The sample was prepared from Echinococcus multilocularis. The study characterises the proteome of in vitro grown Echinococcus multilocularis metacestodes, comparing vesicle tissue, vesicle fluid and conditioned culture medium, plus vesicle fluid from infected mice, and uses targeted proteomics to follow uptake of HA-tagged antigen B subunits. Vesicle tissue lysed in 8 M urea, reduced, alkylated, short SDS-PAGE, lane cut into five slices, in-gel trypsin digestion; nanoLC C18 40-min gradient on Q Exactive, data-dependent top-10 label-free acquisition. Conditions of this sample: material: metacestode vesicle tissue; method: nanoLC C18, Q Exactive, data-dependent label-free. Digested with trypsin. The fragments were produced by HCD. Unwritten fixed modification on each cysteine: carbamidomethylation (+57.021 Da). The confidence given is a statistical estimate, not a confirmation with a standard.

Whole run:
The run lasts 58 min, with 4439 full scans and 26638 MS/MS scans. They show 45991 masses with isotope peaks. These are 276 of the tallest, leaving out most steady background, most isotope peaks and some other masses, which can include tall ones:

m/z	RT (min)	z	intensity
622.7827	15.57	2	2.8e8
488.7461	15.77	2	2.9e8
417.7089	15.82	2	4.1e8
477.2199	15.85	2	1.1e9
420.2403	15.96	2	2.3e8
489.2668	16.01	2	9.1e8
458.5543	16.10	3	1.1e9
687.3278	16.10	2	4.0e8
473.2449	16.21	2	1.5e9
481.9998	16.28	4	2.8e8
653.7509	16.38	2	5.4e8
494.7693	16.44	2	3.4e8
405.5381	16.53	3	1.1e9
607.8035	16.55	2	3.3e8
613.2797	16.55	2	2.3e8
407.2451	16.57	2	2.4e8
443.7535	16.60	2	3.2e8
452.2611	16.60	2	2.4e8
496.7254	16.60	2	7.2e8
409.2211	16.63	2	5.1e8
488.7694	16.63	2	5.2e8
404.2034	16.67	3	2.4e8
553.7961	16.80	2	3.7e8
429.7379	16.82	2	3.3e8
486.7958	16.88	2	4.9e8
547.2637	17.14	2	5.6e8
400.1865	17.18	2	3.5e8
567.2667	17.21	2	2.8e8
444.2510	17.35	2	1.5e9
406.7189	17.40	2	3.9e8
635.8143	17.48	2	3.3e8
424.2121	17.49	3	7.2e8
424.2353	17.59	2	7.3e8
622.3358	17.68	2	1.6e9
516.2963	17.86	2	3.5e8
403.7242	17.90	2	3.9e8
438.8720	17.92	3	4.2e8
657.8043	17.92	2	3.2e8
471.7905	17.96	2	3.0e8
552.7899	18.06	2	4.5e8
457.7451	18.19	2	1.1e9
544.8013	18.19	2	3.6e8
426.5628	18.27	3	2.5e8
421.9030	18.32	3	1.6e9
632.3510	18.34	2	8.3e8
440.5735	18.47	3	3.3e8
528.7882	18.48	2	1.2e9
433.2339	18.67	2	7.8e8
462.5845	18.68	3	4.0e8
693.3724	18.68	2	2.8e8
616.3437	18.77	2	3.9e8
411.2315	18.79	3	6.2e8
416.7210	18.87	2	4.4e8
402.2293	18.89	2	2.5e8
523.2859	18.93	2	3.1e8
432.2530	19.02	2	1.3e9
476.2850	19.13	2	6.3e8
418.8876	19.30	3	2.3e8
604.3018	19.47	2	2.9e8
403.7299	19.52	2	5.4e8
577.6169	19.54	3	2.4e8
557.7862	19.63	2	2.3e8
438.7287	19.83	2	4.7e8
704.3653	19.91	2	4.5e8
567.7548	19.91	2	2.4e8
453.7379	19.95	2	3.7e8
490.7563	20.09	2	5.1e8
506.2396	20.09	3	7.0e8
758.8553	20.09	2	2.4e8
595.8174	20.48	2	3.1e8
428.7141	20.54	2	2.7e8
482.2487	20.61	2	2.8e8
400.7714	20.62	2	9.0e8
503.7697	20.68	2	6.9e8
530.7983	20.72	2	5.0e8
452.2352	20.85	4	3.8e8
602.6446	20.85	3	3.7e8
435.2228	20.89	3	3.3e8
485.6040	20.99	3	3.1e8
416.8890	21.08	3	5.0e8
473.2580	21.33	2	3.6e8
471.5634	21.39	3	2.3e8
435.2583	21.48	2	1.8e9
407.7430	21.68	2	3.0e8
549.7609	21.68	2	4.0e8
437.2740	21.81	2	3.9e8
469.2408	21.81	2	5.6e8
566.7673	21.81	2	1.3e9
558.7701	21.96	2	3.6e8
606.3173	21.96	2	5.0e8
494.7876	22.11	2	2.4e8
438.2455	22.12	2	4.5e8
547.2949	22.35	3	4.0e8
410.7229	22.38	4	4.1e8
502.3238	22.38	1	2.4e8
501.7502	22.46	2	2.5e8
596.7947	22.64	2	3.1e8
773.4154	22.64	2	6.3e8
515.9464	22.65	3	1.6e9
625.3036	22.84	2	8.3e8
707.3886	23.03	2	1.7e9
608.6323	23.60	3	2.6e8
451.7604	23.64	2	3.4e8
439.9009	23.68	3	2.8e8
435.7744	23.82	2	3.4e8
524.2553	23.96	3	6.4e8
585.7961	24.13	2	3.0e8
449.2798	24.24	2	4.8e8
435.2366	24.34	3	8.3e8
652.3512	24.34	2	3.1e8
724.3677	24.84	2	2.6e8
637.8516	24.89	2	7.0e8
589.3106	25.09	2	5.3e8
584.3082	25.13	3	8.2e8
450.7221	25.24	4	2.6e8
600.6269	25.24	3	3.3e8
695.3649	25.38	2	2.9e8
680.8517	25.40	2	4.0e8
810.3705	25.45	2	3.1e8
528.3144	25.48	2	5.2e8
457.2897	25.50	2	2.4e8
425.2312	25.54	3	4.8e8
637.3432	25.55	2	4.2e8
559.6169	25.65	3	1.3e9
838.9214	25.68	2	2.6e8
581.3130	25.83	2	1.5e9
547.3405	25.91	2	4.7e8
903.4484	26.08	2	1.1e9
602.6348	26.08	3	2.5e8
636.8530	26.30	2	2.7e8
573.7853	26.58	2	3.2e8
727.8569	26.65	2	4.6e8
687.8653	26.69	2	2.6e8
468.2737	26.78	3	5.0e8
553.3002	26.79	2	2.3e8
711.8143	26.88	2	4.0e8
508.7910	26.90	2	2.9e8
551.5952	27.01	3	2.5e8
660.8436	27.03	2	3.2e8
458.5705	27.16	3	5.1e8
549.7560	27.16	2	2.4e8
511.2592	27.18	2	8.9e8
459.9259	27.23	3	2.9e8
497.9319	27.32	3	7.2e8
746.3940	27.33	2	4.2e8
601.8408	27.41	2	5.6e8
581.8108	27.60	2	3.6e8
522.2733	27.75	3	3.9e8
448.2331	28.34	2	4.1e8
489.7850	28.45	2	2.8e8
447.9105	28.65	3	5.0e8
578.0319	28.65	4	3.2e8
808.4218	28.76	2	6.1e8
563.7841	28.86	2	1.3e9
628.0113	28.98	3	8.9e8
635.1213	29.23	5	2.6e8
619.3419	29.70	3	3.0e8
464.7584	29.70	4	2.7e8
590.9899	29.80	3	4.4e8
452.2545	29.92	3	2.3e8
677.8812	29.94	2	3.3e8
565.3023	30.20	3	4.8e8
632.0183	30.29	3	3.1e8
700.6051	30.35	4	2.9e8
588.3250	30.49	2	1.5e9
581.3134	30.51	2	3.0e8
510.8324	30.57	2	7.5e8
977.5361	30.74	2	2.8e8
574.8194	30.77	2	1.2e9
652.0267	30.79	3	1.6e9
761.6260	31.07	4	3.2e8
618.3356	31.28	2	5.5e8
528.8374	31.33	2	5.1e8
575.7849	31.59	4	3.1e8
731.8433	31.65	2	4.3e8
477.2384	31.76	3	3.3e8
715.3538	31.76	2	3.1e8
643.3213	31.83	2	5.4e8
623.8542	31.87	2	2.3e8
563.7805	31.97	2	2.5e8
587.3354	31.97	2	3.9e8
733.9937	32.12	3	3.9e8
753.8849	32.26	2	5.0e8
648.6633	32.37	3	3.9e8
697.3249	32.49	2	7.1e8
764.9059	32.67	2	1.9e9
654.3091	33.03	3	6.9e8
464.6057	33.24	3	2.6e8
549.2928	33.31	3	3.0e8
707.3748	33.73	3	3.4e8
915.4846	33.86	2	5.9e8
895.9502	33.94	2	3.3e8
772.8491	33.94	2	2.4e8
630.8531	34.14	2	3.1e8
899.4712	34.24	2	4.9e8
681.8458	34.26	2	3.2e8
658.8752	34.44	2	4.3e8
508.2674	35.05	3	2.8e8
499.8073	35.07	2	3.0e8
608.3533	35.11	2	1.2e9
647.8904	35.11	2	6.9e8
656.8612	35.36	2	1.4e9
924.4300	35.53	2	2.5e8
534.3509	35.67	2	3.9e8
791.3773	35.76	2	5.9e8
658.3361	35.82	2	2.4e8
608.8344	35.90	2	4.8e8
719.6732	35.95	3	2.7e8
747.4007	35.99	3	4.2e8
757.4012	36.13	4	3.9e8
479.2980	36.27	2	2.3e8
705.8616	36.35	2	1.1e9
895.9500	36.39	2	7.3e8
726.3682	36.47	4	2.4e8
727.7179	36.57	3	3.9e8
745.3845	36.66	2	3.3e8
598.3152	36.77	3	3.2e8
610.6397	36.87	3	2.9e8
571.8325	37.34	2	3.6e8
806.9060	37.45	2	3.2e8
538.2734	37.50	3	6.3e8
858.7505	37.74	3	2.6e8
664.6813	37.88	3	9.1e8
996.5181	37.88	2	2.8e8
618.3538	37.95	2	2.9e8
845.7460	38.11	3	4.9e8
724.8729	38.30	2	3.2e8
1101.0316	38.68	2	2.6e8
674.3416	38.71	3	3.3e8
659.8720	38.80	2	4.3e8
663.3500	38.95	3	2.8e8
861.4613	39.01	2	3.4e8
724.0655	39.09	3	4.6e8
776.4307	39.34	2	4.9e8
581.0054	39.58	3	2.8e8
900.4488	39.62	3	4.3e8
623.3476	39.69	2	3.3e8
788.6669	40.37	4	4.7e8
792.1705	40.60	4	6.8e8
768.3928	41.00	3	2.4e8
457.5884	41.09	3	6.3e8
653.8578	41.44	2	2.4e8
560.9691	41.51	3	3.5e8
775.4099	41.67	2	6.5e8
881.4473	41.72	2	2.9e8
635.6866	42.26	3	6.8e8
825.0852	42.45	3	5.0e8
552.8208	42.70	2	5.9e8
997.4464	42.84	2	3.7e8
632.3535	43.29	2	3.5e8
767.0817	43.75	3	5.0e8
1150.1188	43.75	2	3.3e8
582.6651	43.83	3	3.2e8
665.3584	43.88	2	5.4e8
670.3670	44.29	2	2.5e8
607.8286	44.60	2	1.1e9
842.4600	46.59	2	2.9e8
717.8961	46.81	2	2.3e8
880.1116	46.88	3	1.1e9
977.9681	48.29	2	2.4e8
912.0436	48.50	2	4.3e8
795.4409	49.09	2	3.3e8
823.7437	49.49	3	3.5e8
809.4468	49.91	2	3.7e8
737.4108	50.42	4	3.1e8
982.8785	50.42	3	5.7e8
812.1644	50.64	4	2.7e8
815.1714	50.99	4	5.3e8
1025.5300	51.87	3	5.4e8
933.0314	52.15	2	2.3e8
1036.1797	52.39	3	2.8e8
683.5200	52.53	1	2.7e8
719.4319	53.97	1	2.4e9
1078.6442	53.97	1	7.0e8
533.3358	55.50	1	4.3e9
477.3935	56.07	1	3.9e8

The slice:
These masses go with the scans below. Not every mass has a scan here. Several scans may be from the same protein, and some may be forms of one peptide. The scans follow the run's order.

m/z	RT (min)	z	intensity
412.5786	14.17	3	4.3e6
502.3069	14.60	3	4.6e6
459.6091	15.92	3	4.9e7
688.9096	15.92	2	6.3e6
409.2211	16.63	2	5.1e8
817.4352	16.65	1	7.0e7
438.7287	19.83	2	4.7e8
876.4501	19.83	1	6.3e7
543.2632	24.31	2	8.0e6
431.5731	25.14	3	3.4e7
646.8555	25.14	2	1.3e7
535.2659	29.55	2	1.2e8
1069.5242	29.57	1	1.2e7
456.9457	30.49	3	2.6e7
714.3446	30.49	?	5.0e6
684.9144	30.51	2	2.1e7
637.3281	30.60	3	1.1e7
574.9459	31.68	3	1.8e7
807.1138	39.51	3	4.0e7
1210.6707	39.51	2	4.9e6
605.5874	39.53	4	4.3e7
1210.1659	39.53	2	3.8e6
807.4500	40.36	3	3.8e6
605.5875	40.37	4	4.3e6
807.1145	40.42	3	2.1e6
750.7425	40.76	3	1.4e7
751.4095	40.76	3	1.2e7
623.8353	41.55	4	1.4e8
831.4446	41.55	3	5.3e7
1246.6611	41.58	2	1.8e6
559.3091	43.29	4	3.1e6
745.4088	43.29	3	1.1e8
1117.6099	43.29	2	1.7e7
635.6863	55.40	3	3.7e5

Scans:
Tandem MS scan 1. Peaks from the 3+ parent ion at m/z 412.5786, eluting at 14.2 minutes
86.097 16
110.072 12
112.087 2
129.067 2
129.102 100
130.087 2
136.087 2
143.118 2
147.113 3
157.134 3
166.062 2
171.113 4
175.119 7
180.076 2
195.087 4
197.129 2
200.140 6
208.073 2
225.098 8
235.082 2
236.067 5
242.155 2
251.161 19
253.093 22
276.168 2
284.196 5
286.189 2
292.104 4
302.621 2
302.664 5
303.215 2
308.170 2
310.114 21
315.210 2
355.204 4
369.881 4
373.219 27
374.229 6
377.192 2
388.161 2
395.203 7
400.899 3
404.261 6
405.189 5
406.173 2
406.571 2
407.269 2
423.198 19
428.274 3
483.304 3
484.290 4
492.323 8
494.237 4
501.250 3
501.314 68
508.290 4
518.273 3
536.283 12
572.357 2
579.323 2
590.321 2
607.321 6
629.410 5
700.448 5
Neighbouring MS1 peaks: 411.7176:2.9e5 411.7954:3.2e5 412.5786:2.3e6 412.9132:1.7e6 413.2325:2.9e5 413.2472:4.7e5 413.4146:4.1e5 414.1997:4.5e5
Fragment annotation: 147.113 y1 +K, 303.215 y2 +R, 404.261 y3 +T, 501.314 y4 +P, 251.161 y4++, 629.410 y5 +K, 315.210 y5++, 700.448 y6 +A, 407.269 y7++ +L, 492.323 y9++ +GL, 253.093 b2 +DH, 310.114 b3 +G, 423.198 b4 +L, 536.283 b5 +L, 607.321 b6 +A, 129.102 y1-H2O, 130.087 y1-NH3, 286.189 y2-NH3, 483.304 y4-H2O, 484.290 y4-NH3, 242.155 y4-H2O++, 235.082 b2-H2O, 292.104 b3-H2O, 405.189 b4-H2O, 518.273 b5-H2O, 225.098 a2, 395.203 a4, 508.290 a5, 579.323 a6, 406.571 prec-H2O+++, 143.118 internal GL-CO, 171.113 internal GL, 195.087 internal HG, 200.140 internal AK, 284.196 internal GLL, 308.170 internal HGL, 86.097 imm. L/I, 110.072 imm. H, 112.087 imm. R-NH3
Putative peptide: DHGLLAKPTRK - 0.99
From: Ornithine aminotransferase (EmuJ_001032200, U6I0U1)

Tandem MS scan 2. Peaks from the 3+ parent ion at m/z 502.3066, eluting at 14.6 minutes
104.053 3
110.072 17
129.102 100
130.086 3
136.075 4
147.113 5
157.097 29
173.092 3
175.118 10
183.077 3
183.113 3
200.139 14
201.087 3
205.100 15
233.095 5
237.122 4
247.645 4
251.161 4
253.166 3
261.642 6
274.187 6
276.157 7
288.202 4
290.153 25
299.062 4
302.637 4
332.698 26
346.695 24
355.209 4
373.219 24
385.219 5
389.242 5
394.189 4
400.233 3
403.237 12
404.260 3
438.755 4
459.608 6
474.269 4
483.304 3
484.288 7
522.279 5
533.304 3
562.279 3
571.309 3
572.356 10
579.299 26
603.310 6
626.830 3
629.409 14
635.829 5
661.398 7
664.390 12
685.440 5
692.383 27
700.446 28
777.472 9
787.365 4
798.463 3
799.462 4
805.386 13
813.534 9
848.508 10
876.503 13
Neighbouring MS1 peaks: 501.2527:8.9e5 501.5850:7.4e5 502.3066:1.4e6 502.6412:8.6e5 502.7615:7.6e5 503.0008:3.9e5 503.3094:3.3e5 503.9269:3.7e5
Relative to scan 1, the neutral mass is about 269.18 Da heavier. Recurring here: scan 1's y1, y3, y4++, y5 and y6. Moved by the same mass: that scan's b2 to 522.279 (b4 here), b3 to 579.299 (b5 here), b4 to 692.383 (b6 here), b6 to 876.503 (b8 here).
Fragment annotation: 147.113 y1 +K, 404.260 y3 +TR, 251.161 y4++ +P, 629.409 y5 +K, 700.446 y6 +A, 813.534 y7 +L, 385.219 b3 +LRD, 522.279 b4 +H, 261.642 b4++, 579.299 b5 +G, 290.153 b5++, 692.383 b6 +L, 346.695 b6++, 403.237 b7++ +L, 876.503 b8 +A, 438.755 b8++, 129.102 y1-H2O, 130.086 y1-NH3, 483.304 y4-H2O, 484.288 y4-NH3, 253.166 b2-NH3, 562.279 b5-NH3, 664.390 a6, 848.508 a8, 355.209 internal PTR, 110.072 imm. H
Putative peptide: LRDHGLLAKPTRK - 0.99
From: Ornithine aminotransferase (EmuJ_001032200, U6I0U1)

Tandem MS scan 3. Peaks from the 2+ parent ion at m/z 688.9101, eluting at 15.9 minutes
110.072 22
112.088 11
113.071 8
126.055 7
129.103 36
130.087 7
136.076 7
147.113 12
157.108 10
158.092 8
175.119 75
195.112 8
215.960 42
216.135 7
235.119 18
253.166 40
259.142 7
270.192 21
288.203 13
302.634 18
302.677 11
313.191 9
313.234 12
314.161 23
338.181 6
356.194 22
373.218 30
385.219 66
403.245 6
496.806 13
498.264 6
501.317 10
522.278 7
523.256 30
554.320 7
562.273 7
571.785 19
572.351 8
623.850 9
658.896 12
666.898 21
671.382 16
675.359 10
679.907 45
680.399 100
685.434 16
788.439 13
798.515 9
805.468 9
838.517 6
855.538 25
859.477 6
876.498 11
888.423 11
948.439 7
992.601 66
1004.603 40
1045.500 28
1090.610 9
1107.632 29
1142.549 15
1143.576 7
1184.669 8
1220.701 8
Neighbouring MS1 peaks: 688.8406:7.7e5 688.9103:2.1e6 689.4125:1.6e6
Against scan 2, this peptide measures about 128.09 Da lighter. Recurring here: that scan's b3, b4, b7++ and b8. Shifted by that mass: scan 2's y5 to 501.317 (y4 here), y6 to 572.351 (y5 here), y7 to 685.434 (y6 here).
Fragment annotation: 175.119 y1 +R, 373.218 y3 +PT, 501.317 y4 +K, 572.351 y5 +A, 685.434 y6 +L, 798.515 y7 +L, 855.538 y8 +G, 992.601 y9 +H, 496.806 y9++, 1107.632 y10 +D, 554.320 y10++, 270.192 b2 +LR, 385.219 b3 +D, 522.278 b4 +H, 805.468 b7 +GLL, 403.245 b7++, 876.498 b8 +A, 1004.603 b9 +K, 157.108 y1-H2O, 158.092 y1-NH3, 259.142 y2-NH3, 356.194 y3-NH3, 838.517 y8-NH3, 1090.610 y10-NH3, 623.850 y11-NH3++, 253.166 b2-NH3, 562.273 b5-NH3, 675.359 b6-NH3, 338.181 b6-NH3++, 788.439 b7-NH3, 859.477 b8-NH3, 1184.669 b11-H2O, 679.907 prec-H2O++, 680.399 prec-NH3++, 110.072 imm. H, 112.088 imm. R-NH3
Putative peptide: LRDHGLLAKPTR - 0.99
From: Ornithine aminotransferase (EmuJ_001032200, U6I0U1)

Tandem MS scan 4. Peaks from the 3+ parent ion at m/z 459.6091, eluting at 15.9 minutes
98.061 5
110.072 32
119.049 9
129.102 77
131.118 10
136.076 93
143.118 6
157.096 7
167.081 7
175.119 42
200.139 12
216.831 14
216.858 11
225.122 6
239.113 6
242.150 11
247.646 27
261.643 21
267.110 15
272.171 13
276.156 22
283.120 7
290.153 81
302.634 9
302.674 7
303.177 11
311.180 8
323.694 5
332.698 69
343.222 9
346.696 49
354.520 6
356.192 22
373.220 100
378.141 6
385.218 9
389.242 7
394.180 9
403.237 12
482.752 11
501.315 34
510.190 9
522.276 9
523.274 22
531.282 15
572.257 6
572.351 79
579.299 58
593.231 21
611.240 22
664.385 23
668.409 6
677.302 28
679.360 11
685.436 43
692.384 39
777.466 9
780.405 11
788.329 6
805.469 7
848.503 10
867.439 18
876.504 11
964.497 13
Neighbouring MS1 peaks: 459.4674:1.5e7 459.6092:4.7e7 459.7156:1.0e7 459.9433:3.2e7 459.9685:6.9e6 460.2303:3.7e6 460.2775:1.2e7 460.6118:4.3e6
The same neutral mass as scan 3, at another charge and at about the same time. The peaks in common include that scan's b7, b7++, b8, y1, y3, y4, y5 and y6.
Fragment annotation: 175.119 y1 +R, 373.220 y3 +PT, 501.315 y4 +K, 572.351 y5 +A, 685.436 y6 +L, 343.222 y6++, 385.218 b3 +LRD, 522.276 b4 +H, 261.643 b4++, 579.299 b5 +G, 290.153 b5++, 692.384 b6 +L, 346.696 b6++, 805.469 b7 +L, 403.237 b7++, 876.504 b8 +A, 356.192 y3-NH3, 668.409 y6-NH3, 664.385 a6, 200.139 internal AK, 110.072 imm. H
Putative peptide: LRDHGLLAKPTR - 0.99
From: Ornithine aminotransferase (EmuJ_001032200, U6I0U1)
Probable co-eluting peptide: HEENTYPPSTGVGGHPR, charge 4, m/z 459.47; its peaks: 267.110 b2, 272.171 y2, 510.190 b4, 523.274 y5, 611.240 b5, 679.360 y7, 867.439 y9, 964.497 y10

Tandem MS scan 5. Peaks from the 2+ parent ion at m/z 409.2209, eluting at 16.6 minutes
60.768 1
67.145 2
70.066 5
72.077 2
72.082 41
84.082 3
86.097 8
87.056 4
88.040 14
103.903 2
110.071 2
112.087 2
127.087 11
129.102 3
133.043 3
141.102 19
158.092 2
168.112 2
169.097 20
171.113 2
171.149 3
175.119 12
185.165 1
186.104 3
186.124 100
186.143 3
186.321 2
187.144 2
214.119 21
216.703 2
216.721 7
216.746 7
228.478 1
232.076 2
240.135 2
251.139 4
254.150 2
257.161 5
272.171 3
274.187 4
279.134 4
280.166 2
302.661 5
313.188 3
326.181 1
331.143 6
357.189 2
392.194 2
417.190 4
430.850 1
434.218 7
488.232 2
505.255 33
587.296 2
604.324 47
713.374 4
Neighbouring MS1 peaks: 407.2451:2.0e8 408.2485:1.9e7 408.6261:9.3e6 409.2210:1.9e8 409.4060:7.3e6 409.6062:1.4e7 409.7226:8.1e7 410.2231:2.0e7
Fragment annotation: 175.119 y1 +R, 274.187 y2 +V, 434.218 y3 +C, 505.255 y4 +A, 604.324 y5 +V, 214.119 b2 +NV, 313.188 b3 +V, 158.092 y1-NH3, 257.161 y2-NH3, 417.190 y3-NH3, 488.232 y4-NH3, 587.296 y5-NH3, 87.056 a1, 186.124 a2, 171.113 internal VA, 232.076 internal AC, 331.143 internal VAC, 72.082 imm. V, 112.087 imm. R-NH3, 133.043 imm. C(cam)
Putative peptide: NVVACVR - 0.99
From: Ornithine aminotransferase (EmuJ_001032200, U6I0U1)

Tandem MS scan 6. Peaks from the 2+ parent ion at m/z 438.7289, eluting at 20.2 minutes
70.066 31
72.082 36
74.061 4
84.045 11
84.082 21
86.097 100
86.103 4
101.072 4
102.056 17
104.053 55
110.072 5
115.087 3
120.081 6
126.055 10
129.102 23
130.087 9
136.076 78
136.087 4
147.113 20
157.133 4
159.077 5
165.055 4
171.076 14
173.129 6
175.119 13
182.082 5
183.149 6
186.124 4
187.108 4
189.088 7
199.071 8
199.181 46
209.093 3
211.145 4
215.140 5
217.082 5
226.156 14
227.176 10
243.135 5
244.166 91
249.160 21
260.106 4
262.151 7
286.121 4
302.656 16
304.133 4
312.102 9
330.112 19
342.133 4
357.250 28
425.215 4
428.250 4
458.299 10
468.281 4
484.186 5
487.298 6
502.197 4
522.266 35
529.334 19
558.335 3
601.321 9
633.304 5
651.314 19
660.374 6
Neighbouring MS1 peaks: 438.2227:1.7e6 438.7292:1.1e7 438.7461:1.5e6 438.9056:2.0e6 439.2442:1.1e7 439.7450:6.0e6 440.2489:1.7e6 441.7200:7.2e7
Fragment annotation: 147.113 y1 +K, 244.166 y2 +P, 357.250 y3 +L, 458.299 y4 +T, 529.334 y5 +A, 660.374 y6 +M, 217.082 b2 +ES, 129.102 y1-H2O, 130.087 y1-NH3, 226.156 y2-H2O, 199.071 b2-H2O, 330.112 b3-H2O, 502.197 b5-H2O, 102.056 a1, 189.088 a2, 183.149 internal LP-CO, 211.145 internal LP, 215.140 internal TL, 286.121 internal MAT-H2O, 304.133 internal MAT, 70.066 imm. P, 74.061 imm. T, 84.045 imm. E-H2O, 84.082 imm. K-NH3, 86.097 imm. L/I, 104.053 imm. M
Putative peptide: ESMATLPK - 0.99
From: Ornithine aminotransferase (EmuJ_001032200, U6I0U1)

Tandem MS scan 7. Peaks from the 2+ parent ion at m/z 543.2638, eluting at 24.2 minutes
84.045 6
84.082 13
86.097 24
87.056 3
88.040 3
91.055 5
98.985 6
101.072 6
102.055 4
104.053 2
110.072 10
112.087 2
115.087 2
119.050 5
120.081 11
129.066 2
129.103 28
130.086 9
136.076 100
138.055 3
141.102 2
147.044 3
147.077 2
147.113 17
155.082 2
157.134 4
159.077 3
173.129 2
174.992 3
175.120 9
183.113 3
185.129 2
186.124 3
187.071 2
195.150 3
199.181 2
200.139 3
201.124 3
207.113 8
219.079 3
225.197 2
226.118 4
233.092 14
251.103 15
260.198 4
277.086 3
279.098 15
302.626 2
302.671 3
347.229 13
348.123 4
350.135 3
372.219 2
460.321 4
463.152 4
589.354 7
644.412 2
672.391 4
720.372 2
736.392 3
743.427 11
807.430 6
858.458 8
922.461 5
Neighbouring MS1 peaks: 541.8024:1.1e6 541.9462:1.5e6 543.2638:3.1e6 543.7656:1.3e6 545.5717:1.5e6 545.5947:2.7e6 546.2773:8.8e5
Fragment annotation: 147.113 y1 +K, 260.198 y2 +L, 347.229 y3 +S, 589.354 y5 +EI, 736.392 y6 +M[Oxidation], 807.430 y7 +A, 922.461 y8 +D, 279.098 b2 +YD, 350.135 b3 +A, 129.103 y1-H2O, 130.086 y1-NH3, 672.391 y6-CH4SO, 743.427 y7-CH4SO, 858.458 y8-CH4SO, 251.103 a2, 159.077 internal DA-CO, 173.129 internal IS-CO, 183.113 internal IS-H2O, 187.071 internal DA, 201.124 internal IS, 219.079 internal AM[Oxidation], 277.086 internal M[Oxidation]E, 348.123 internal AM[Oxidation]E, 463.152 internal DAM[Oxidation]E, 84.045 imm. E-H2O, 84.082 imm. K-NH3, 86.097 imm. L/I, 88.040 imm. D, 102.055 imm. E, 104.053 imm. M, 136.076 imm. Y
Putative peptide: YDAM[Oxidation]EISLK - 0.99
From: Ornithine aminotransferase (EmuJ_001032200, U6I0U1)

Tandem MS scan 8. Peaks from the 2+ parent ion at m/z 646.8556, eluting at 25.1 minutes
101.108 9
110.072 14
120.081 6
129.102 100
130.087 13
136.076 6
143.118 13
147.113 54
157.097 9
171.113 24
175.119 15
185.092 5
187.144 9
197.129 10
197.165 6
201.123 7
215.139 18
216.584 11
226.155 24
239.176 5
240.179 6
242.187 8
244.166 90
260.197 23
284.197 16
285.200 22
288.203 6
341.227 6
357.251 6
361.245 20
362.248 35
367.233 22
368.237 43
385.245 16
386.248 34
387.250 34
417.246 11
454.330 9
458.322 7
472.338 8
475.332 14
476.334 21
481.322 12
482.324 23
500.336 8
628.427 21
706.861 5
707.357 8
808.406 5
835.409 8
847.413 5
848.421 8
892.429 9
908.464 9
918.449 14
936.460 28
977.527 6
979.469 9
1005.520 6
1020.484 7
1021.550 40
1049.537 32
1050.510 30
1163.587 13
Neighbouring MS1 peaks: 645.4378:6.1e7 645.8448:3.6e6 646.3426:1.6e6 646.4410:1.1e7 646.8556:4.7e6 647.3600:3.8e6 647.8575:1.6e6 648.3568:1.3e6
Compared with scan 6, the neutral mass is about 416.25 Da heavier. The peaks in common include scan 6's y1, y2 and y3.
Fragment annotation: 147.113 y1 +K, 244.166 y2 +P, 357.251 y3 +L, 835.409 b7, 936.460 b8 +T, 1049.537 b9 +L, 129.102 y1-H2O, 130.087 y1-NH3, 226.155 y2-H2O, 918.449 b8-H2O, 908.464 a8, 1021.550 a9, 101.108 imm. K, 120.081 imm. F
Putative peptide: IFRESMATLPK - 0.90
From: Ornithine aminotransferase (EmuJ_001032200, U6I0U1)

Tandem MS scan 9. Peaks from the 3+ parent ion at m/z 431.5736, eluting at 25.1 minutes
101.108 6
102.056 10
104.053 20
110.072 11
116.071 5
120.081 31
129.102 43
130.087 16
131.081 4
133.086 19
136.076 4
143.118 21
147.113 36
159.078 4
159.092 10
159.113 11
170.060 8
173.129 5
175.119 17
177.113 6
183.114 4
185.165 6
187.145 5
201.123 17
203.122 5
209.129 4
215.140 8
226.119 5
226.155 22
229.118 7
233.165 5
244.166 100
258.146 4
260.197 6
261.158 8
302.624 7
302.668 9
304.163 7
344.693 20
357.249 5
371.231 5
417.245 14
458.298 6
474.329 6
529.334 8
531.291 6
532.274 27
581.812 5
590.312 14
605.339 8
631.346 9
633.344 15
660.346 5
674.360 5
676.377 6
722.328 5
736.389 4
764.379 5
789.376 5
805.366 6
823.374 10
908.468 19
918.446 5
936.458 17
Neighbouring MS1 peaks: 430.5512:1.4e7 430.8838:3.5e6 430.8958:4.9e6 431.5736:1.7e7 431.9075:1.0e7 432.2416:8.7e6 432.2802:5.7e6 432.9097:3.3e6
The same neutral mass as scan 8, in a different charge state and at about the same time. The peaks in common include scan 8's b8, y1, y2 and y3.
Fragment annotation: 147.113 y1 +K, 244.166 y2 +P, 357.249 y3 +L, 458.298 y4 +T, 529.334 y5 +A, 590.312 y10++, 261.158 b2 +IF, 764.379 b6, 936.458 b8 +AT, 129.102 y1-H2O, 130.087 y1-NH3, 226.155 y2-H2O, 918.446 b8-H2O, 233.165 a2, 908.468 a8, 101.108 imm. K, 102.056 imm. E, 104.053 imm. M, 120.081 imm. F
Putative peptide: IFRESMATLPK - 0.99
From: Ornithine aminotransferase (EmuJ_001032200, U6I0U1)

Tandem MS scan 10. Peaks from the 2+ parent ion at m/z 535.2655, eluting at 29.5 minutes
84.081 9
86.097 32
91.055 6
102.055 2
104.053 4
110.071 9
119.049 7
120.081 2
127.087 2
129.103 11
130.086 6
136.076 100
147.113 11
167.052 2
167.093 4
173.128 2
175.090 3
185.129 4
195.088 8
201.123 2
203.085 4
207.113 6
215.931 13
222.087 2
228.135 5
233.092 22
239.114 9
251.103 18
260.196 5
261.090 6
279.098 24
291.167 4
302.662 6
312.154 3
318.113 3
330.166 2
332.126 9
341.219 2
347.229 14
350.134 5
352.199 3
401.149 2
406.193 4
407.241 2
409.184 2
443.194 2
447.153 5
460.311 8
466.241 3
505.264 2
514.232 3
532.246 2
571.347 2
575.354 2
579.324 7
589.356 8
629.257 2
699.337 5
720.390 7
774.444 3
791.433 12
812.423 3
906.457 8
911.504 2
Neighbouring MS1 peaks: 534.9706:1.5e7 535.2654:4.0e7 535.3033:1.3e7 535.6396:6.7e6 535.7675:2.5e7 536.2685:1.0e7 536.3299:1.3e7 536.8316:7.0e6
Against scan 7, this peptide measures about 16.00 Da lighter. Shared peaks include that scan's b2, b3, y1, y2, y3 and y5. Moved by the same mass: scan 7's y6 to 720.390, y7 to 791.433, y8 to 906.457.
Fragment annotation: 147.113 y1 +K, 260.196 y2 +L, 347.229 y3 +S, 460.311 y4 +I, 589.356 y5 +E, 720.390 y6 +M, 791.433 y7 +A, 906.457 y8 +D, 279.098 b2 +YD, 350.134 b3 +A, 129.103 y1-H2O, 130.086 y1-NH3, 571.347 y5-H2O, 261.090 b2-H2O, 332.126 b3-H2O, 251.103 a2, 173.128 internal IS-CO, 175.090 internal AM-CO, 201.123 internal IS, 203.085 internal AM, 312.154 internal EIS-H2O, 318.113 internal DAM, 330.166 internal EIS, 447.153 internal DAME, 84.081 imm. K-NH3, 86.097 imm. L/I, 102.055 imm. E, 104.053 imm. M, 136.076 imm. Y
Putative peptide: YDAMEISLK - 0.99
From: Ornithine aminotransferase (EmuJ_001032200, U6I0U1)
Probable co-eluting peptide: THINLIVIGHVDSGK, charge 3, m/z 534.97; its peaks: 239.114 b2, 291.167 y3, 352.199 b3, 406.193 y4, 466.241 b4, 505.264 y5, 579.324 b5, 699.337 y7, 812.423 y8

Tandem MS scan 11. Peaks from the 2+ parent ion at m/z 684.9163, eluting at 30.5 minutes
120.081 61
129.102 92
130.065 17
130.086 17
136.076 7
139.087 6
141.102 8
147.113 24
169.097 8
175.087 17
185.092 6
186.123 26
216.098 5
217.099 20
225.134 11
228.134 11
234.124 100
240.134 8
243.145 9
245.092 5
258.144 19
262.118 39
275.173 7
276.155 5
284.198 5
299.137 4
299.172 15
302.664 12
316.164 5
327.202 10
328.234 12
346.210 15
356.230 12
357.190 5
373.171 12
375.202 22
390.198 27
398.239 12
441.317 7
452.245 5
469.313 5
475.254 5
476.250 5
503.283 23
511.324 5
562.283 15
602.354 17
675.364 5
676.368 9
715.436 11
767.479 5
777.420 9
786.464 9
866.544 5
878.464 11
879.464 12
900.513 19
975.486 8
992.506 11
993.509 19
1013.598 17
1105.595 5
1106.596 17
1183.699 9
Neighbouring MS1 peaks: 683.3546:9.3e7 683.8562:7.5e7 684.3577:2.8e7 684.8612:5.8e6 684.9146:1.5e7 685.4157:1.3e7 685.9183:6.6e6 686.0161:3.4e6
Fragment annotation: 147.113 y1 +K, 276.155 y2 +E, 390.198 y3 +N, 503.283 y4 +I, 602.354 y5 +V, 715.436 y6 +I, 786.464 y7 +A, 900.513 y8 +N, 1013.598 y9 +L, 1183.699 y11 +GL, 186.123 b2 +GK, 243.145 b3 +G, 356.230 b4 +L, 469.313 b5 +L, 767.479 b8 +NAI, 866.544 b9 +V, 129.102 y1-H2O, 130.086 y1-NH3, 258.144 y2-H2O, 373.171 y3-NH3, 169.097 b2-NH3, 225.134 b3-H2O, 328.234 a4, 441.317 a5, 284.198 internal GLL, 299.172 internal LNA, 327.202 internal VIN, 398.239 internal GLLN
Putative peptide: GKGLLNAIVINEK - 0.99
From: Ornithine aminotransferase (EmuJ_001032200, U6I0U1)
Probable co-eluting peptide: NFLNTTLSEAQK, charge 2, m/z 683.35; its peaks: 262.118 b2, 275.173 y2, 346.210 y3, 375.202 b3, 475.254 y4, 562.283 y5, 675.364 y6

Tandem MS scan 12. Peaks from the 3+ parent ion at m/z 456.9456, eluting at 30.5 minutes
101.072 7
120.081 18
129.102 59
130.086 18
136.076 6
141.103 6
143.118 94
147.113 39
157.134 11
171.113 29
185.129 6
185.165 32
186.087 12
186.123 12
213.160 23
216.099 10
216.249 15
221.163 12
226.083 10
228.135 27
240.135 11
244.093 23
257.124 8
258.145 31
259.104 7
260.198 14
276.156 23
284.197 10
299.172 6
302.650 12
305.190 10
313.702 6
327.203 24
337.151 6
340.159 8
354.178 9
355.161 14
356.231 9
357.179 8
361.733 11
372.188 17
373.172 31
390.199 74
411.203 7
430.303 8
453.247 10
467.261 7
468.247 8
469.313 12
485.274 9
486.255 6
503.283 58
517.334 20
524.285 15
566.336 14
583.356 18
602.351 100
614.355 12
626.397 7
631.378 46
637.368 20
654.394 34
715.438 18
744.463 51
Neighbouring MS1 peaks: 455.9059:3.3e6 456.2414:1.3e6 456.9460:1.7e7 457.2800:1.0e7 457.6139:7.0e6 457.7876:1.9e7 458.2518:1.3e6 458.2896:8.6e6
The same neutral mass as scan 11, at another charge and at about the same time. Recurring here: that scan's b4, b5, y1, y2, y3, y4, y5 and y6.
Fragment annotation: 147.113 y1 +K, 276.156 y2 +E, 390.199 y3 +N, 503.283 y4 +I, 602.351 y5 +V, 715.438 y6 +I, 186.123 b2 +GK, 356.231 b4 +GL, 469.313 b5 +L, 583.356 b6 +N, 654.394 b7 +A, 129.102 y1-H2O, 130.086 y1-NH3, 258.145 y2-H2O, 372.188 y3-H2O, 373.172 y3-NH3, 485.274 y4-H2O, 486.255 y4-NH3, 566.336 b6-NH3, 637.368 b7-NH3, 626.397 a7, 143.118 internal GL-CO, 157.134 internal AI-CO, 171.113 internal GL, 185.129 internal AI, 185.165 internal IV-CO, 186.087 internal NA, 213.160 internal IV, 216.099 internal NE-CO, 226.083 internal NE-H2O, 228.135 internal LN, 244.093 internal NE, 284.197 internal GLL, 299.172 internal LNA, 327.203 internal VIN, 357.179 internal INE
Putative peptide: GKGLLNAIVINEK - 0.99
From: Ornithine aminotransferase (EmuJ_001032200, U6I0U1)

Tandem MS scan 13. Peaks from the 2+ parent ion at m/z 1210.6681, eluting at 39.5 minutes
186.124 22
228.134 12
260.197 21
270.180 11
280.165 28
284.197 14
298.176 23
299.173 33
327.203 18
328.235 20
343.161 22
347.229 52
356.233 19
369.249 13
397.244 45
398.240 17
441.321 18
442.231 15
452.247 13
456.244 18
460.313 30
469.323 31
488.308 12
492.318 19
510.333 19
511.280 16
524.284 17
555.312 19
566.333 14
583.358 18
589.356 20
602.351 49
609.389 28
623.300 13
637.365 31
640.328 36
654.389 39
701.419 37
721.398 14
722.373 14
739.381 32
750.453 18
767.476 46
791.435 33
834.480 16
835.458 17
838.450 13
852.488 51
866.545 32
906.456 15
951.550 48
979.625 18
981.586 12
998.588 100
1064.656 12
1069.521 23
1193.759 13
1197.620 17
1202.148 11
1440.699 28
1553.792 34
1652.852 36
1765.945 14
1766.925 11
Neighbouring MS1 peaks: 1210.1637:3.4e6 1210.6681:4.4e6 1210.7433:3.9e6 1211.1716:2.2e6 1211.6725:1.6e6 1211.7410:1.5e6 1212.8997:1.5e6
Fragment annotation: 260.197 y2 +LK, 347.229 y3 +S, 460.313 y4 +I, 589.356 y5 +E, 791.435 y7 +AM, 906.456 y8 +D, 1069.521 y9 +Y, 1197.620 y10 +K, 1440.699 y12 +NE, 1553.792 y13 +I, 1652.852 y14 +V, 1765.945 y15 +I, 186.124 b2 +GK, 356.233 b4 +GL, 583.358 b6 +LN, 654.389 b7 +A, 767.476 b8 +I, 866.545 b9 +V, 979.625 b10 +I, 566.333 b6-NH3, 637.365 b7-NH3, 750.453 b8-NH3, 328.235 a4, 284.197 internal GLL, 299.173 internal LNA, 327.203 internal VIN, 398.240 internal GLLN, 456.244 internal VINE
Putative peptide: GKGLLNAIVINEKYDAMEISLK with an M+1 precursor - 0.99
From: Ornithine aminotransferase (EmuJ_001032200, U6I0U1)

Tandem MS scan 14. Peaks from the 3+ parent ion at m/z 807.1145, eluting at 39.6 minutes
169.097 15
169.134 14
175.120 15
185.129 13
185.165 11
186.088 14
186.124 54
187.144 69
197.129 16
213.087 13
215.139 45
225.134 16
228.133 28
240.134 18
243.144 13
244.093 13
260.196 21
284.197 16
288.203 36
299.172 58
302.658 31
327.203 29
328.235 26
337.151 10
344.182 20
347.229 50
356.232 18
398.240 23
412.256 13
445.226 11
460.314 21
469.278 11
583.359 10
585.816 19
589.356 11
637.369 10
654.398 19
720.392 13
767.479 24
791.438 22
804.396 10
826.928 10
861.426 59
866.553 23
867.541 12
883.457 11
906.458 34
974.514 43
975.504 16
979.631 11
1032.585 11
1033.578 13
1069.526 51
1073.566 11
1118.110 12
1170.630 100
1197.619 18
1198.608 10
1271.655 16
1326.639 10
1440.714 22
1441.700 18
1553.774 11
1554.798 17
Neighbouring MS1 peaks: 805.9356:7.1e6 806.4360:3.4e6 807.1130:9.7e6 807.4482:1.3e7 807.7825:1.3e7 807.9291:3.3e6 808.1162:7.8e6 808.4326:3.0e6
Relative to scan 11, the neutral mass is about 1050.50 Da heavier. Shared peaks include that scan's b2, b3, b4, b8 and b9. Shifted by that mass: that scan's y1 to 1197.619 (y10 here), y2 to 1326.639 (y11 here), y3 to 1440.714 (y12 here), y4 to 1553.774 (y13 here).
Fragment annotation: 260.196 y2 +LK, 347.229 y3 +S, 460.314 y4 +I, 589.356 y5 +E, 720.392 y6 +M, 791.438 y7 +A, 906.458 y8 +D, 1069.526 y9 +Y, 1197.619 y10 +K, 1326.639 y11 +E, 1440.714 y12 +N, 1553.774 y13 +I, 826.928 y14++ +V, 883.457 y15++ +I, 186.124 b2 +GK, 243.144 b3 +G, 356.232 b4 +L, 583.359 b6 +LN, 654.398 b7 +A, 767.479 b8 +I, 866.553 b9 +V, 979.631 b10 +I, 445.226 y8-NH3++, 169.097 b2-NH3, 225.134 b3-H2O, 637.369 b7-NH3, 328.235 a4, 284.197 internal GLL, 299.172 internal LNA, 327.203 internal VIN, 398.240 internal GLLN, 412.256 internal LLNA
Putative peptide: GKGLLNAIVINEKYDAMEISLK - 0.99
From: Ornithine aminotransferase (EmuJ_001032200, U6I0U1)
Probable co-eluting peptide: TLETPVLGCLQDLR, charge 2, m/z 807.93; its peaks: 175.120 y1, 215.139 b2, 288.203 y2, 344.182 b3, 861.426 y7, 974.514 y8, 1170.630 y10

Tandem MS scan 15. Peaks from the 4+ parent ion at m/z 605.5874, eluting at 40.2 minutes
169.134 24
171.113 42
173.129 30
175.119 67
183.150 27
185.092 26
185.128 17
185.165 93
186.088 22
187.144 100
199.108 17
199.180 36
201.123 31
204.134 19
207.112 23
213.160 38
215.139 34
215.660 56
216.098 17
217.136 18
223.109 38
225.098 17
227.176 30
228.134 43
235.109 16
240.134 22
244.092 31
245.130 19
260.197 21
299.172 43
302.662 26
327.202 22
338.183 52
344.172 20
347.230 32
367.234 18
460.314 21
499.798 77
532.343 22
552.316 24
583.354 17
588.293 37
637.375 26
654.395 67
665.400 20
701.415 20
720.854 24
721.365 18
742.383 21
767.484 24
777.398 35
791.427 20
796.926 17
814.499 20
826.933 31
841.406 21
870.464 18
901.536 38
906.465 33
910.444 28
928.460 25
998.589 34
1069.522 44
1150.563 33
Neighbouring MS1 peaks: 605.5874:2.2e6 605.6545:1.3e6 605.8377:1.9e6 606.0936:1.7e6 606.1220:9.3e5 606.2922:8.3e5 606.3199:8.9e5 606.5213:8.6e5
The same neutral mass as scan 14, at another charge. Shared peaks include that scan's b8, y2, y3, y4, y7, y8, y9 and y14++.
Fragment annotation: 260.197 y2 +LK, 347.230 y3 +S, 460.314 y4 +I, 791.427 y7 +AME, 906.465 y8 +D, 1069.522 y9 +Y, 720.854 y12++ +NEK, 777.398 y13++ +I, 826.933 y14++ +V, 583.354 b6, 654.395 b7 +A, 767.484 b8 +I, 637.375 b7-NH3
Putative peptide: GKGLLNAIVINEKYDAMEISLK - 0.99
From: Ornithine aminotransferase (EmuJ_001032200, U6I0U1)
Probable co-eluting peptide: VLPSIVNEVLK, charge 2, m/z 605.87; its peaks: 213.160 b2, 701.415 y6, 814.499 y7, 901.536 y8, 998.589 y9

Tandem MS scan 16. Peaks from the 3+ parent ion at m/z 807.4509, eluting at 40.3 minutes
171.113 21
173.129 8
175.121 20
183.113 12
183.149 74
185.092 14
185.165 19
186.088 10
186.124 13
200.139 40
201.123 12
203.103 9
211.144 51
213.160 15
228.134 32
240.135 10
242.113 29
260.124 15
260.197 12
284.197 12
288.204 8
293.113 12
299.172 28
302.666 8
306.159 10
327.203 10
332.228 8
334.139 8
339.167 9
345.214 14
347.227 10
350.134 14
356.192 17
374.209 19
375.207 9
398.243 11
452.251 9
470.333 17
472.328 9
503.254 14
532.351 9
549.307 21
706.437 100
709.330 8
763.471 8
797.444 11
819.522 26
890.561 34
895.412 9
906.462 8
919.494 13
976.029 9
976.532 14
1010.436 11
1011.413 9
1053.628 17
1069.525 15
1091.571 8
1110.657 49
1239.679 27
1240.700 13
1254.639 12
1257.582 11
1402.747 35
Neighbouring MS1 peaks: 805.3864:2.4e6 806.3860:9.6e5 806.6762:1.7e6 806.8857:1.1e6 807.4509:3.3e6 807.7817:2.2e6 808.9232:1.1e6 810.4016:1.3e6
Fragment annotation: 260.197 y2 +LK, 347.227 y3 +S, 906.462 y8, 1069.525 y9 +Y, 186.124 b2 +GK
Putative peptide: GKGLLNAIVINEKYDAMEISLK with an M+1 precursor - 0.55
From: Ornithine aminotransferase (EmuJ_001032200, U6I0U1), if the peptide is right

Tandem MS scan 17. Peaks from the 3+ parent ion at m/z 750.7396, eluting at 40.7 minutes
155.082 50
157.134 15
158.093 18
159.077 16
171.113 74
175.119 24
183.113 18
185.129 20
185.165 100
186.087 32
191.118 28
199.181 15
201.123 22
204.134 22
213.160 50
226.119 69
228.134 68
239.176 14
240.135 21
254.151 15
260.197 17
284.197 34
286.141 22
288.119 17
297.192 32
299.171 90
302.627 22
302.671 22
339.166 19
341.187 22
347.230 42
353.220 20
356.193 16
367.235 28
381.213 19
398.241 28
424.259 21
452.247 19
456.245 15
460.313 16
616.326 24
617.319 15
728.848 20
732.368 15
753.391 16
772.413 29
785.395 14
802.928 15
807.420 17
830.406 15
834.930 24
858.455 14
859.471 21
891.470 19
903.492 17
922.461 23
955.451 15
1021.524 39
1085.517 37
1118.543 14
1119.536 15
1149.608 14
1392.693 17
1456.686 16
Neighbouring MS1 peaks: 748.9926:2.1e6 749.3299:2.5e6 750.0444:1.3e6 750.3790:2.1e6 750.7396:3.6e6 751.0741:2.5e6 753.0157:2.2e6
Relative to scan 7, the neutral mass is about 1164.68 Da heavier. Recurring here: that scan's y2, y3, y7 and y8.
Fragment annotation: 260.197 y2 +LK, 347.230 y3 +S, 460.313 y4 +I, 807.420 y7 +AM[Oxidation]E, 922.461 y8 +D, 1085.517 y9 +Y, 1456.686 y12 +NEK, 728.848 y12++, 785.395 y13++ +I, 834.930 y14++ +V, 891.470 y15++ +I, 171.113 b2 +GL, 284.197 b3 +L, 398.241 b4 +N, 858.455 y8-CH4SO, 1021.524 y9-CH4SO, 1149.608 y10-CH4SO, 1392.693 y12-CH4SO, 753.391 y13-CH4SO++, 802.928 y14-CH4SO++, 859.471 y15-CH4SO++, 381.213 b4-NH3, 452.247 b5-NH3, 299.171 internal LNA, 456.245 internal VINE
Putative peptide: GLLNAIVINEKYDAM[Oxidation]EISLK - 0.99
From: Ornithine aminotransferase (EmuJ_001032200, U6I0U1)

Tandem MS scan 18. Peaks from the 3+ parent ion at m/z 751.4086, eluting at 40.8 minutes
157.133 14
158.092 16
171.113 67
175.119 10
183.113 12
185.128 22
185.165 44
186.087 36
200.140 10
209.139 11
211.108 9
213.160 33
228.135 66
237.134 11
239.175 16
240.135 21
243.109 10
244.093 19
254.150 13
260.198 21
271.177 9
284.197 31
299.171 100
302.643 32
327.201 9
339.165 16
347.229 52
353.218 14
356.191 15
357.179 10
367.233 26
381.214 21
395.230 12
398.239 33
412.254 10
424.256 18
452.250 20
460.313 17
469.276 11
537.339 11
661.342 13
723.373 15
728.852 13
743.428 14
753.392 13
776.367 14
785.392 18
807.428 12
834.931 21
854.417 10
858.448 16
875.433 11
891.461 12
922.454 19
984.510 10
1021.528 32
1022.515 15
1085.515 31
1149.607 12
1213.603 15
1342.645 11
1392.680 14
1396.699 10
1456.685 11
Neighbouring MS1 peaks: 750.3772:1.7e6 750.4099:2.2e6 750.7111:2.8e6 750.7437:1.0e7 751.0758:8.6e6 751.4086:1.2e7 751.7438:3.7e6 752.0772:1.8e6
Fragment annotation: 260.198 y2 +LK, 347.229 y3 +S, 460.313 y4 +I, 807.428 y7 +AM[Oxidation]E, 922.454 y8 +D, 1085.515 y9 +Y, 1213.603 y10 +K, 1342.645 y11 +E, 1456.685 y12 +N, 728.852 y12++, 785.392 y13++ +I, 834.931 y14++ +V, 891.461 y15++ +I, 171.113 b2 +GL, 284.197 b3 +L, 398.239 b4 +N, 469.276 b5 +A, 743.428 y7-CH4SO, 1149.607 y10-CH4SO, 753.392 y13-CH4SO++, 381.214 b4-NH3, 452.250 b5-NH3, 299.171 internal LNA, 327.201 internal VIN, 339.165 internal INE-H2O, 357.179 internal INE, 412.254 internal LLNA
Putative peptide: GLLNAIVINEKYDAM[Oxidation]EISLK with an M+2 precursor - 0.99
From: Ornithine aminotransferase (EmuJ_001032200, U6I0U1)

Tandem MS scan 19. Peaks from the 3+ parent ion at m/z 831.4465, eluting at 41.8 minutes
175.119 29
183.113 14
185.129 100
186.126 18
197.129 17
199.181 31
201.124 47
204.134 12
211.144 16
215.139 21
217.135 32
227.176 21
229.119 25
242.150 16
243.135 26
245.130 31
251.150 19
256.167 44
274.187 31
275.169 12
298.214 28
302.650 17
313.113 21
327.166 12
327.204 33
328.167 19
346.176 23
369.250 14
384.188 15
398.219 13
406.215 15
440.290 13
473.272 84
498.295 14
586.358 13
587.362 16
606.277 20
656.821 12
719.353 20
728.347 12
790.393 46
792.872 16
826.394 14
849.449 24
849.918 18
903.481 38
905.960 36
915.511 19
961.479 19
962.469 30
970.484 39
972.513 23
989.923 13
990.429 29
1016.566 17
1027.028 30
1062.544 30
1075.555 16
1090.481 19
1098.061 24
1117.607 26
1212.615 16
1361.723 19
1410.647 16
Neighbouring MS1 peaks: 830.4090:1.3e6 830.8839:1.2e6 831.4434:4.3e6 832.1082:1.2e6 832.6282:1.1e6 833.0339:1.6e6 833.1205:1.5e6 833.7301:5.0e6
Fragment annotation: 204.134 y2 +GK, 406.215 y4 +AM, 962.469 y9, 1075.555 y10 +L, 1212.615 y11 +H, 728.347 y13++ +NE, 792.872 y14++ +E, 905.960 y16++ +IL, 970.484 y17++ +E, 1027.028 y18++ +L, 1062.544 y19++ +A, 1098.061 y20++ +A, 185.129 b2 +IA, 298.214 b3 +L, 369.250 b4 +A, 440.290 b5 +A, 186.126 y2-H2O, 719.353 y13-H2O++, 961.479 y17-H2O++, 256.167 internal ALA, 327.204 internal ALAA
Putative peptide: IALAALEILENEHLAERAEAMGK - 0.99
From: Ornithine aminotransferase (EmuJ_001032200, U6I0U1)

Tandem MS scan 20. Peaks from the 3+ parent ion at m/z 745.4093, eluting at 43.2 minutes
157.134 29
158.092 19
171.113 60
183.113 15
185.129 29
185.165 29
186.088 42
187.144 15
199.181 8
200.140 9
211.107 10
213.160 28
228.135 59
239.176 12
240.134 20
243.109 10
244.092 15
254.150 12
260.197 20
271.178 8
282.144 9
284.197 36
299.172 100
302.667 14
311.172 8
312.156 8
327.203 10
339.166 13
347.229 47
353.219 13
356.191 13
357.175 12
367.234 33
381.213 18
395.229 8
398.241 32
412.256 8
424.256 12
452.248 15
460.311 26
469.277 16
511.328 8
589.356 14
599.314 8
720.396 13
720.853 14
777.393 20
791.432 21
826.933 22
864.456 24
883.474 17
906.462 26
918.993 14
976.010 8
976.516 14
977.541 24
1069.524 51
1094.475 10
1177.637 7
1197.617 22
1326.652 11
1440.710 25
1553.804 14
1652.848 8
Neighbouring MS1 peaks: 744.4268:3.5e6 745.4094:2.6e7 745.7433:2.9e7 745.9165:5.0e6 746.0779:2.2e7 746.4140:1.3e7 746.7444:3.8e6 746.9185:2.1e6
Relative to scan 17, this peptide measures about 15.99 Da lighter. The peaks in common include scan 17's b2, b3, b4, y2, y3 and y4. Moved by the same mass, divided by the ion's charge: scan 17's y7 to 791.432, y8 to 906.462, y9 to 1069.524, y12 to 1440.710, y12++ to 720.853.
Fragment annotation: 260.197 y2 +LK, 347.229 y3 +S, 460.311 y4 +I, 589.356 y5 +E, 720.396 y6 +M, 791.432 y7 +A, 906.462 y8 +D, 1069.524 y9 +Y, 1197.617 y10 +K, 599.314 y10++, 1326.652 y11 +E, 1440.710 y12 +N, 720.853 y12++, 1553.804 y13 +I, 777.393 y13++, 1652.848 y14 +V, 826.933 y14++, 883.474 y15++ +I, 918.993 y16++ +A, 976.010 y17++ +N, 171.113 b2 +GL, 284.197 b3 +L, 398.241 b4 +N, 469.277 b5 +A, 381.213 b4-NH3, 452.248 b5-NH3, 157.134 internal AI-CO, 158.092 internal NA-CO, 185.129 internal AI, 185.165 internal IV-CO, 186.088 internal NA, 200.140 internal LN-CO, 213.160 internal IV, 228.135 internal LN, 244.092 internal NE, 299.172 internal LNA, 327.203 internal VIN, 339.166 internal INE-H2O, 357.175 internal INE, 412.256 internal LLNA, 976.516 y17++ iso1
Putative peptide: GLLNAIVINEKYDAMEISLK - 0.99
From: Ornithine aminotransferase (EmuJ_001032200, U6I0U1)

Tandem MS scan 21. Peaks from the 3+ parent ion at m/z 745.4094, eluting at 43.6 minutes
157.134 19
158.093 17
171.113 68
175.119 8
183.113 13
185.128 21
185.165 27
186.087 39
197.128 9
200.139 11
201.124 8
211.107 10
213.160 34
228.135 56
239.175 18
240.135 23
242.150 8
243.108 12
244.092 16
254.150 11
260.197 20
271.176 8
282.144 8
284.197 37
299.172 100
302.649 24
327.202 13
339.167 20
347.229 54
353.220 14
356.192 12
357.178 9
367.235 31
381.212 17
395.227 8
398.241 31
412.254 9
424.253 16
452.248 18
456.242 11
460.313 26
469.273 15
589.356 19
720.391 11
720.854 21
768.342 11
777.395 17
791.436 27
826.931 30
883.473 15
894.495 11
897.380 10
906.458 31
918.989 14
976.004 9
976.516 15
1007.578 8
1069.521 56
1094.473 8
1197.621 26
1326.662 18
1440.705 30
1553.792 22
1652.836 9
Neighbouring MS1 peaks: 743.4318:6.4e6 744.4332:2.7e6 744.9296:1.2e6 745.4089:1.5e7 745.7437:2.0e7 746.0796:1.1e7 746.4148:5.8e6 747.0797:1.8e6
Same precursor as scan 20 and at about the same time. The peaks in common include scan 20's y12++, y13, y13++, y14, y14++, y15++, y16++ and y17++.
Fragment annotation: 260.197 y2 +LK, 347.229 y3 +S, 460.313 y4 +I, 589.356 y5 +E, 720.391 y6 +M, 791.436 y7 +A, 906.458 y8 +D, 1069.521 y9 +Y, 1197.621 y10 +K, 1326.662 y11 +E, 1440.705 y12 +N, 720.854 y12++, 1553.792 y13 +I, 777.395 y13++, 1652.836 y14 +V, 826.931 y14++, 883.473 y15++ +I, 918.989 y16++ +A, 976.004 y17++ +N, 171.113 b2 +GL, 284.197 b3 +L, 398.241 b4 +N, 469.273 b5 +A, 381.212 b4-NH3, 452.248 b5-NH3, 157.134 internal AI-CO, 158.093 internal NA-CO, 183.113 internal IS-H2O, 185.128 internal AI, 185.165 internal IV-CO, 186.087 internal NA, 200.139 internal LN-CO, 201.124 internal IS, 213.160 internal IV, 228.135 internal LN, 244.092 internal NE, 299.172 internal LNA, 327.202 internal VIN, 339.167 internal INE-H2O, 357.178 internal INE, 412.254 internal LLNA, 456.242 internal VINE
Putative peptide: GLLNAIVINEKYDAMEISLK - 0.99
From: Ornithine aminotransferase (EmuJ_001032200, U6I0U1)

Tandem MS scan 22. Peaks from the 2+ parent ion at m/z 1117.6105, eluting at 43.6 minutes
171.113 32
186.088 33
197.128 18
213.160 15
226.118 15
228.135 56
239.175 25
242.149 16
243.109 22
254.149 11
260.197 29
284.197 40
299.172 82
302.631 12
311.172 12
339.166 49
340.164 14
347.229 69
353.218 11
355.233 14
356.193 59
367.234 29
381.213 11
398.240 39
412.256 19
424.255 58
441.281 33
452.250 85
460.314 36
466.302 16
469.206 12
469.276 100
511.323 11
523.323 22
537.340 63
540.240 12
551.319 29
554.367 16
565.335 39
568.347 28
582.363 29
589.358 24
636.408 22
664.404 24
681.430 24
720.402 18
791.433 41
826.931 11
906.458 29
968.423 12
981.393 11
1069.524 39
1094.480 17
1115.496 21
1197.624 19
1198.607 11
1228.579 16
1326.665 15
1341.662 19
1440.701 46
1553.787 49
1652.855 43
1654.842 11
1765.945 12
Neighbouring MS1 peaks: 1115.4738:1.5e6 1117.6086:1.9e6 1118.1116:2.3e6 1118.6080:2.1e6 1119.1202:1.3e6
The same neutral mass as scan 21, at another charge and at about the same time. Recurring here: that scan's y8, y9, y10, y11, y12, y13, y14 and y14++.
Fragment annotation: 260.197 y2 +LK, 347.229 y3 +S, 460.314 y4 +I, 589.358 y5 +E, 720.402 y6 +M, 791.433 y7 +A, 906.458 y8 +D, 1069.524 y9 +Y, 1197.624 y10 +K, 1326.665 y11 +E, 1440.701 y12 +N, 1553.787 y13 +I, 1652.855 y14 +V, 826.931 y14++, 1765.945 y15 +I, 171.113 b2 +GL, 284.197 b3 +L, 398.240 b4 +N, 469.276 b5 +A, 582.363 b6 +I, 681.430 b7 +V, 381.213 b4-NH3, 452.250 b5-NH3, 565.335 b6-NH3, 664.404 b7-NH3, 441.281 a5, 554.367 a6, 186.088 internal NA, 213.160 internal IV, 228.135 internal LN, 299.172 internal LNA, 412.256 internal LLNA
Putative peptide: GLLNAIVINEKYDAMEISLK - 0.99
From: Ornithine aminotransferase (EmuJ_001032200, U6I0U1)

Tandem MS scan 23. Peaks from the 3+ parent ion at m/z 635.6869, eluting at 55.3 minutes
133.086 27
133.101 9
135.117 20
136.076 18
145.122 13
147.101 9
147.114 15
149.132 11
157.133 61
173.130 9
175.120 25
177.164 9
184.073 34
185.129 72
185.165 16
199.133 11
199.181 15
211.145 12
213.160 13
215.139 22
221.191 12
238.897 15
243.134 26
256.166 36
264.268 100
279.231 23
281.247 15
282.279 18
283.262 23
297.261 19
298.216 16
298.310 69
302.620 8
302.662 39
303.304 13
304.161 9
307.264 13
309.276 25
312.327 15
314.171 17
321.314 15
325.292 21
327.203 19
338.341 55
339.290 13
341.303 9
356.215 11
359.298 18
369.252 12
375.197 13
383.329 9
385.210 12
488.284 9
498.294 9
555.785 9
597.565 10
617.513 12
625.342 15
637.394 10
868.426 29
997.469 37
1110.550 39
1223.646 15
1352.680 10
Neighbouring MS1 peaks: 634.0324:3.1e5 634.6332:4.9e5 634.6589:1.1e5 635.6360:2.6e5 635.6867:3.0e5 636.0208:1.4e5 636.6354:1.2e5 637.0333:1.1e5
Against scan 19, the neutral mass is about 587.28 Da lighter. The peaks in common include scan 19's b2, b3 and b4. Shifted by that mass: scan 19's y9 to 375.197 (y3 here), y10 to 488.284 (y4 here), y11 to 625.342 (y5 here).
Fragment annotation: 175.120 y1 +R, 304.161 y2 +E, 375.197 y3 +A, 488.284 y4 +L, 625.342 y5 +H, 868.426 y7 +NE, 997.469 y8 +E, 1110.550 y9 +L, 555.785 y9++, 1223.646 y10 +I, 1352.680 y11 +E, 185.129 b2 +IA, 298.216 b3 +L, 369.252 b4 +A, 157.133 a2, 256.166 internal ALA, 314.171 internal ALE, 327.203 internal ALAA, 385.210 internal AALE
Putative peptide: IALAALEILENEHLAER - 0.99
From: Ornithine aminotransferase (EmuJ_001032200, U6I0U1)

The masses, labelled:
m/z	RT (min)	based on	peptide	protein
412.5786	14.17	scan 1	DHGLLAKPTRK	Ornithine aminotransferase (U6I0U1)
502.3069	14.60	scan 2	LRDHGLLAKPTRK	Ornithine aminotransferase (U6I0U1)
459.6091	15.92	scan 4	LRDHGLLAKPTR	Ornithine aminotransferase (U6I0U1)
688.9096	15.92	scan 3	LRDHGLLAKPTR	Ornithine aminotransferase (U6I0U1)
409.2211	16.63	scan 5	NVVACVR	Ornithine aminotransferase (U6I0U1)
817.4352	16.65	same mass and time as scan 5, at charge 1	NVVACVR	Ornithine aminotransferase (U6I0U1)
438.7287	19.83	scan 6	ESMATLPK	Ornithine aminotransferase (U6I0U1)
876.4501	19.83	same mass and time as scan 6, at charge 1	ESMATLPK	Ornithine aminotransferase (U6I0U1)
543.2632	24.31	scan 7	YDAM[Oxidation]EISLK	Ornithine aminotransferase (U6I0U1)
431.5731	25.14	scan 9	IFRESMATLPK	Ornithine aminotransferase (U6I0U1)
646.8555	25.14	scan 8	IFRESMATLPK	Ornithine aminotransferase (U6I0U1)
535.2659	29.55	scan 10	YDAMEISLK	Ornithine aminotransferase (U6I0U1)
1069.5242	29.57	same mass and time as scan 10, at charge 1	YDAMEISLK	Ornithine aminotransferase (U6I0U1)
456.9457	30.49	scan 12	GKGLLNAIVINEK	Ornithine aminotransferase (U6I0U1)
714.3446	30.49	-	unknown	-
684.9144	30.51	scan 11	GKGLLNAIVINEK	Ornithine aminotransferase (U6I0U1)
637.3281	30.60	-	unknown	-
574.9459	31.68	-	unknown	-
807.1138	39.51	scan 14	GKGLLNAIVINEKYDAMEISLK	Ornithine aminotransferase (U6I0U1)
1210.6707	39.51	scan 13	GKGLLNAIVINEKYDAMEISLK with an M+1 precursor	Ornithine aminotransferase (U6I0U1)
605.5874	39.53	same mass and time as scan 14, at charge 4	GKGLLNAIVINEKYDAMEISLK	Ornithine aminotransferase (U6I0U1)
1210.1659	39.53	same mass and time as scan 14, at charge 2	GKGLLNAIVINEKYDAMEISLK	Ornithine aminotransferase (U6I0U1)
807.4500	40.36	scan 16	GKGLLNAIVINEKYDAMEISLK with an M+1 precursor (uncertain)	Ornithine aminotransferase (U6I0U1), if the peptide is right
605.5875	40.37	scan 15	GKGLLNAIVINEKYDAMEISLK	Ornithine aminotransferase (U6I0U1)
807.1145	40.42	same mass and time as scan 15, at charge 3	GKGLLNAIVINEKYDAMEISLK	Ornithine aminotransferase (U6I0U1)
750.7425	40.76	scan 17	GLLNAIVINEKYDAM[Oxidation]EISLK	Ornithine aminotransferase (U6I0U1)
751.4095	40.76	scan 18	GLLNAIVINEKYDAM[Oxidation]EISLK with an M+2 precursor	Ornithine aminotransferase (U6I0U1)
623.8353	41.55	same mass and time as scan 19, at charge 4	IALAALEILENEHLAERAEAMGK	Ornithine aminotransferase (U6I0U1)
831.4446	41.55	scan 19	IALAALEILENEHLAERAEAMGK	Ornithine aminotransferase (U6I0U1)
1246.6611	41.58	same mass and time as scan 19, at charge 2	IALAALEILENEHLAERAEAMGK	Ornithine aminotransferase (U6I0U1)
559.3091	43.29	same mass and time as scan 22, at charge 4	GLLNAIVINEKYDAMEISLK	Ornithine aminotransferase (U6I0U1)
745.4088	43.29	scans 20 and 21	GLLNAIVINEKYDAMEISLK	Ornithine aminotransferase (U6I0U1)
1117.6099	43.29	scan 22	GLLNAIVINEKYDAMEISLK	Ornithine aminotransferase (U6I0U1)
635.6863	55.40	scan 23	IALAALEILENEHLAER	Ornithine aminotransferase (U6I0U1)

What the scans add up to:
- Scans 1, 2, 3, 4, 5, 6, 7, 8, 9, 10, 11, 12, 13, 14, 15, 17, 18, 19, 20, 21, 22 and 23: 12 peptides of Ornithine aminotransferase (EmuJ_001032200, U6I0U1). These scans cover residues 304-379 of its 412 residues. Scan 16 may belong here too.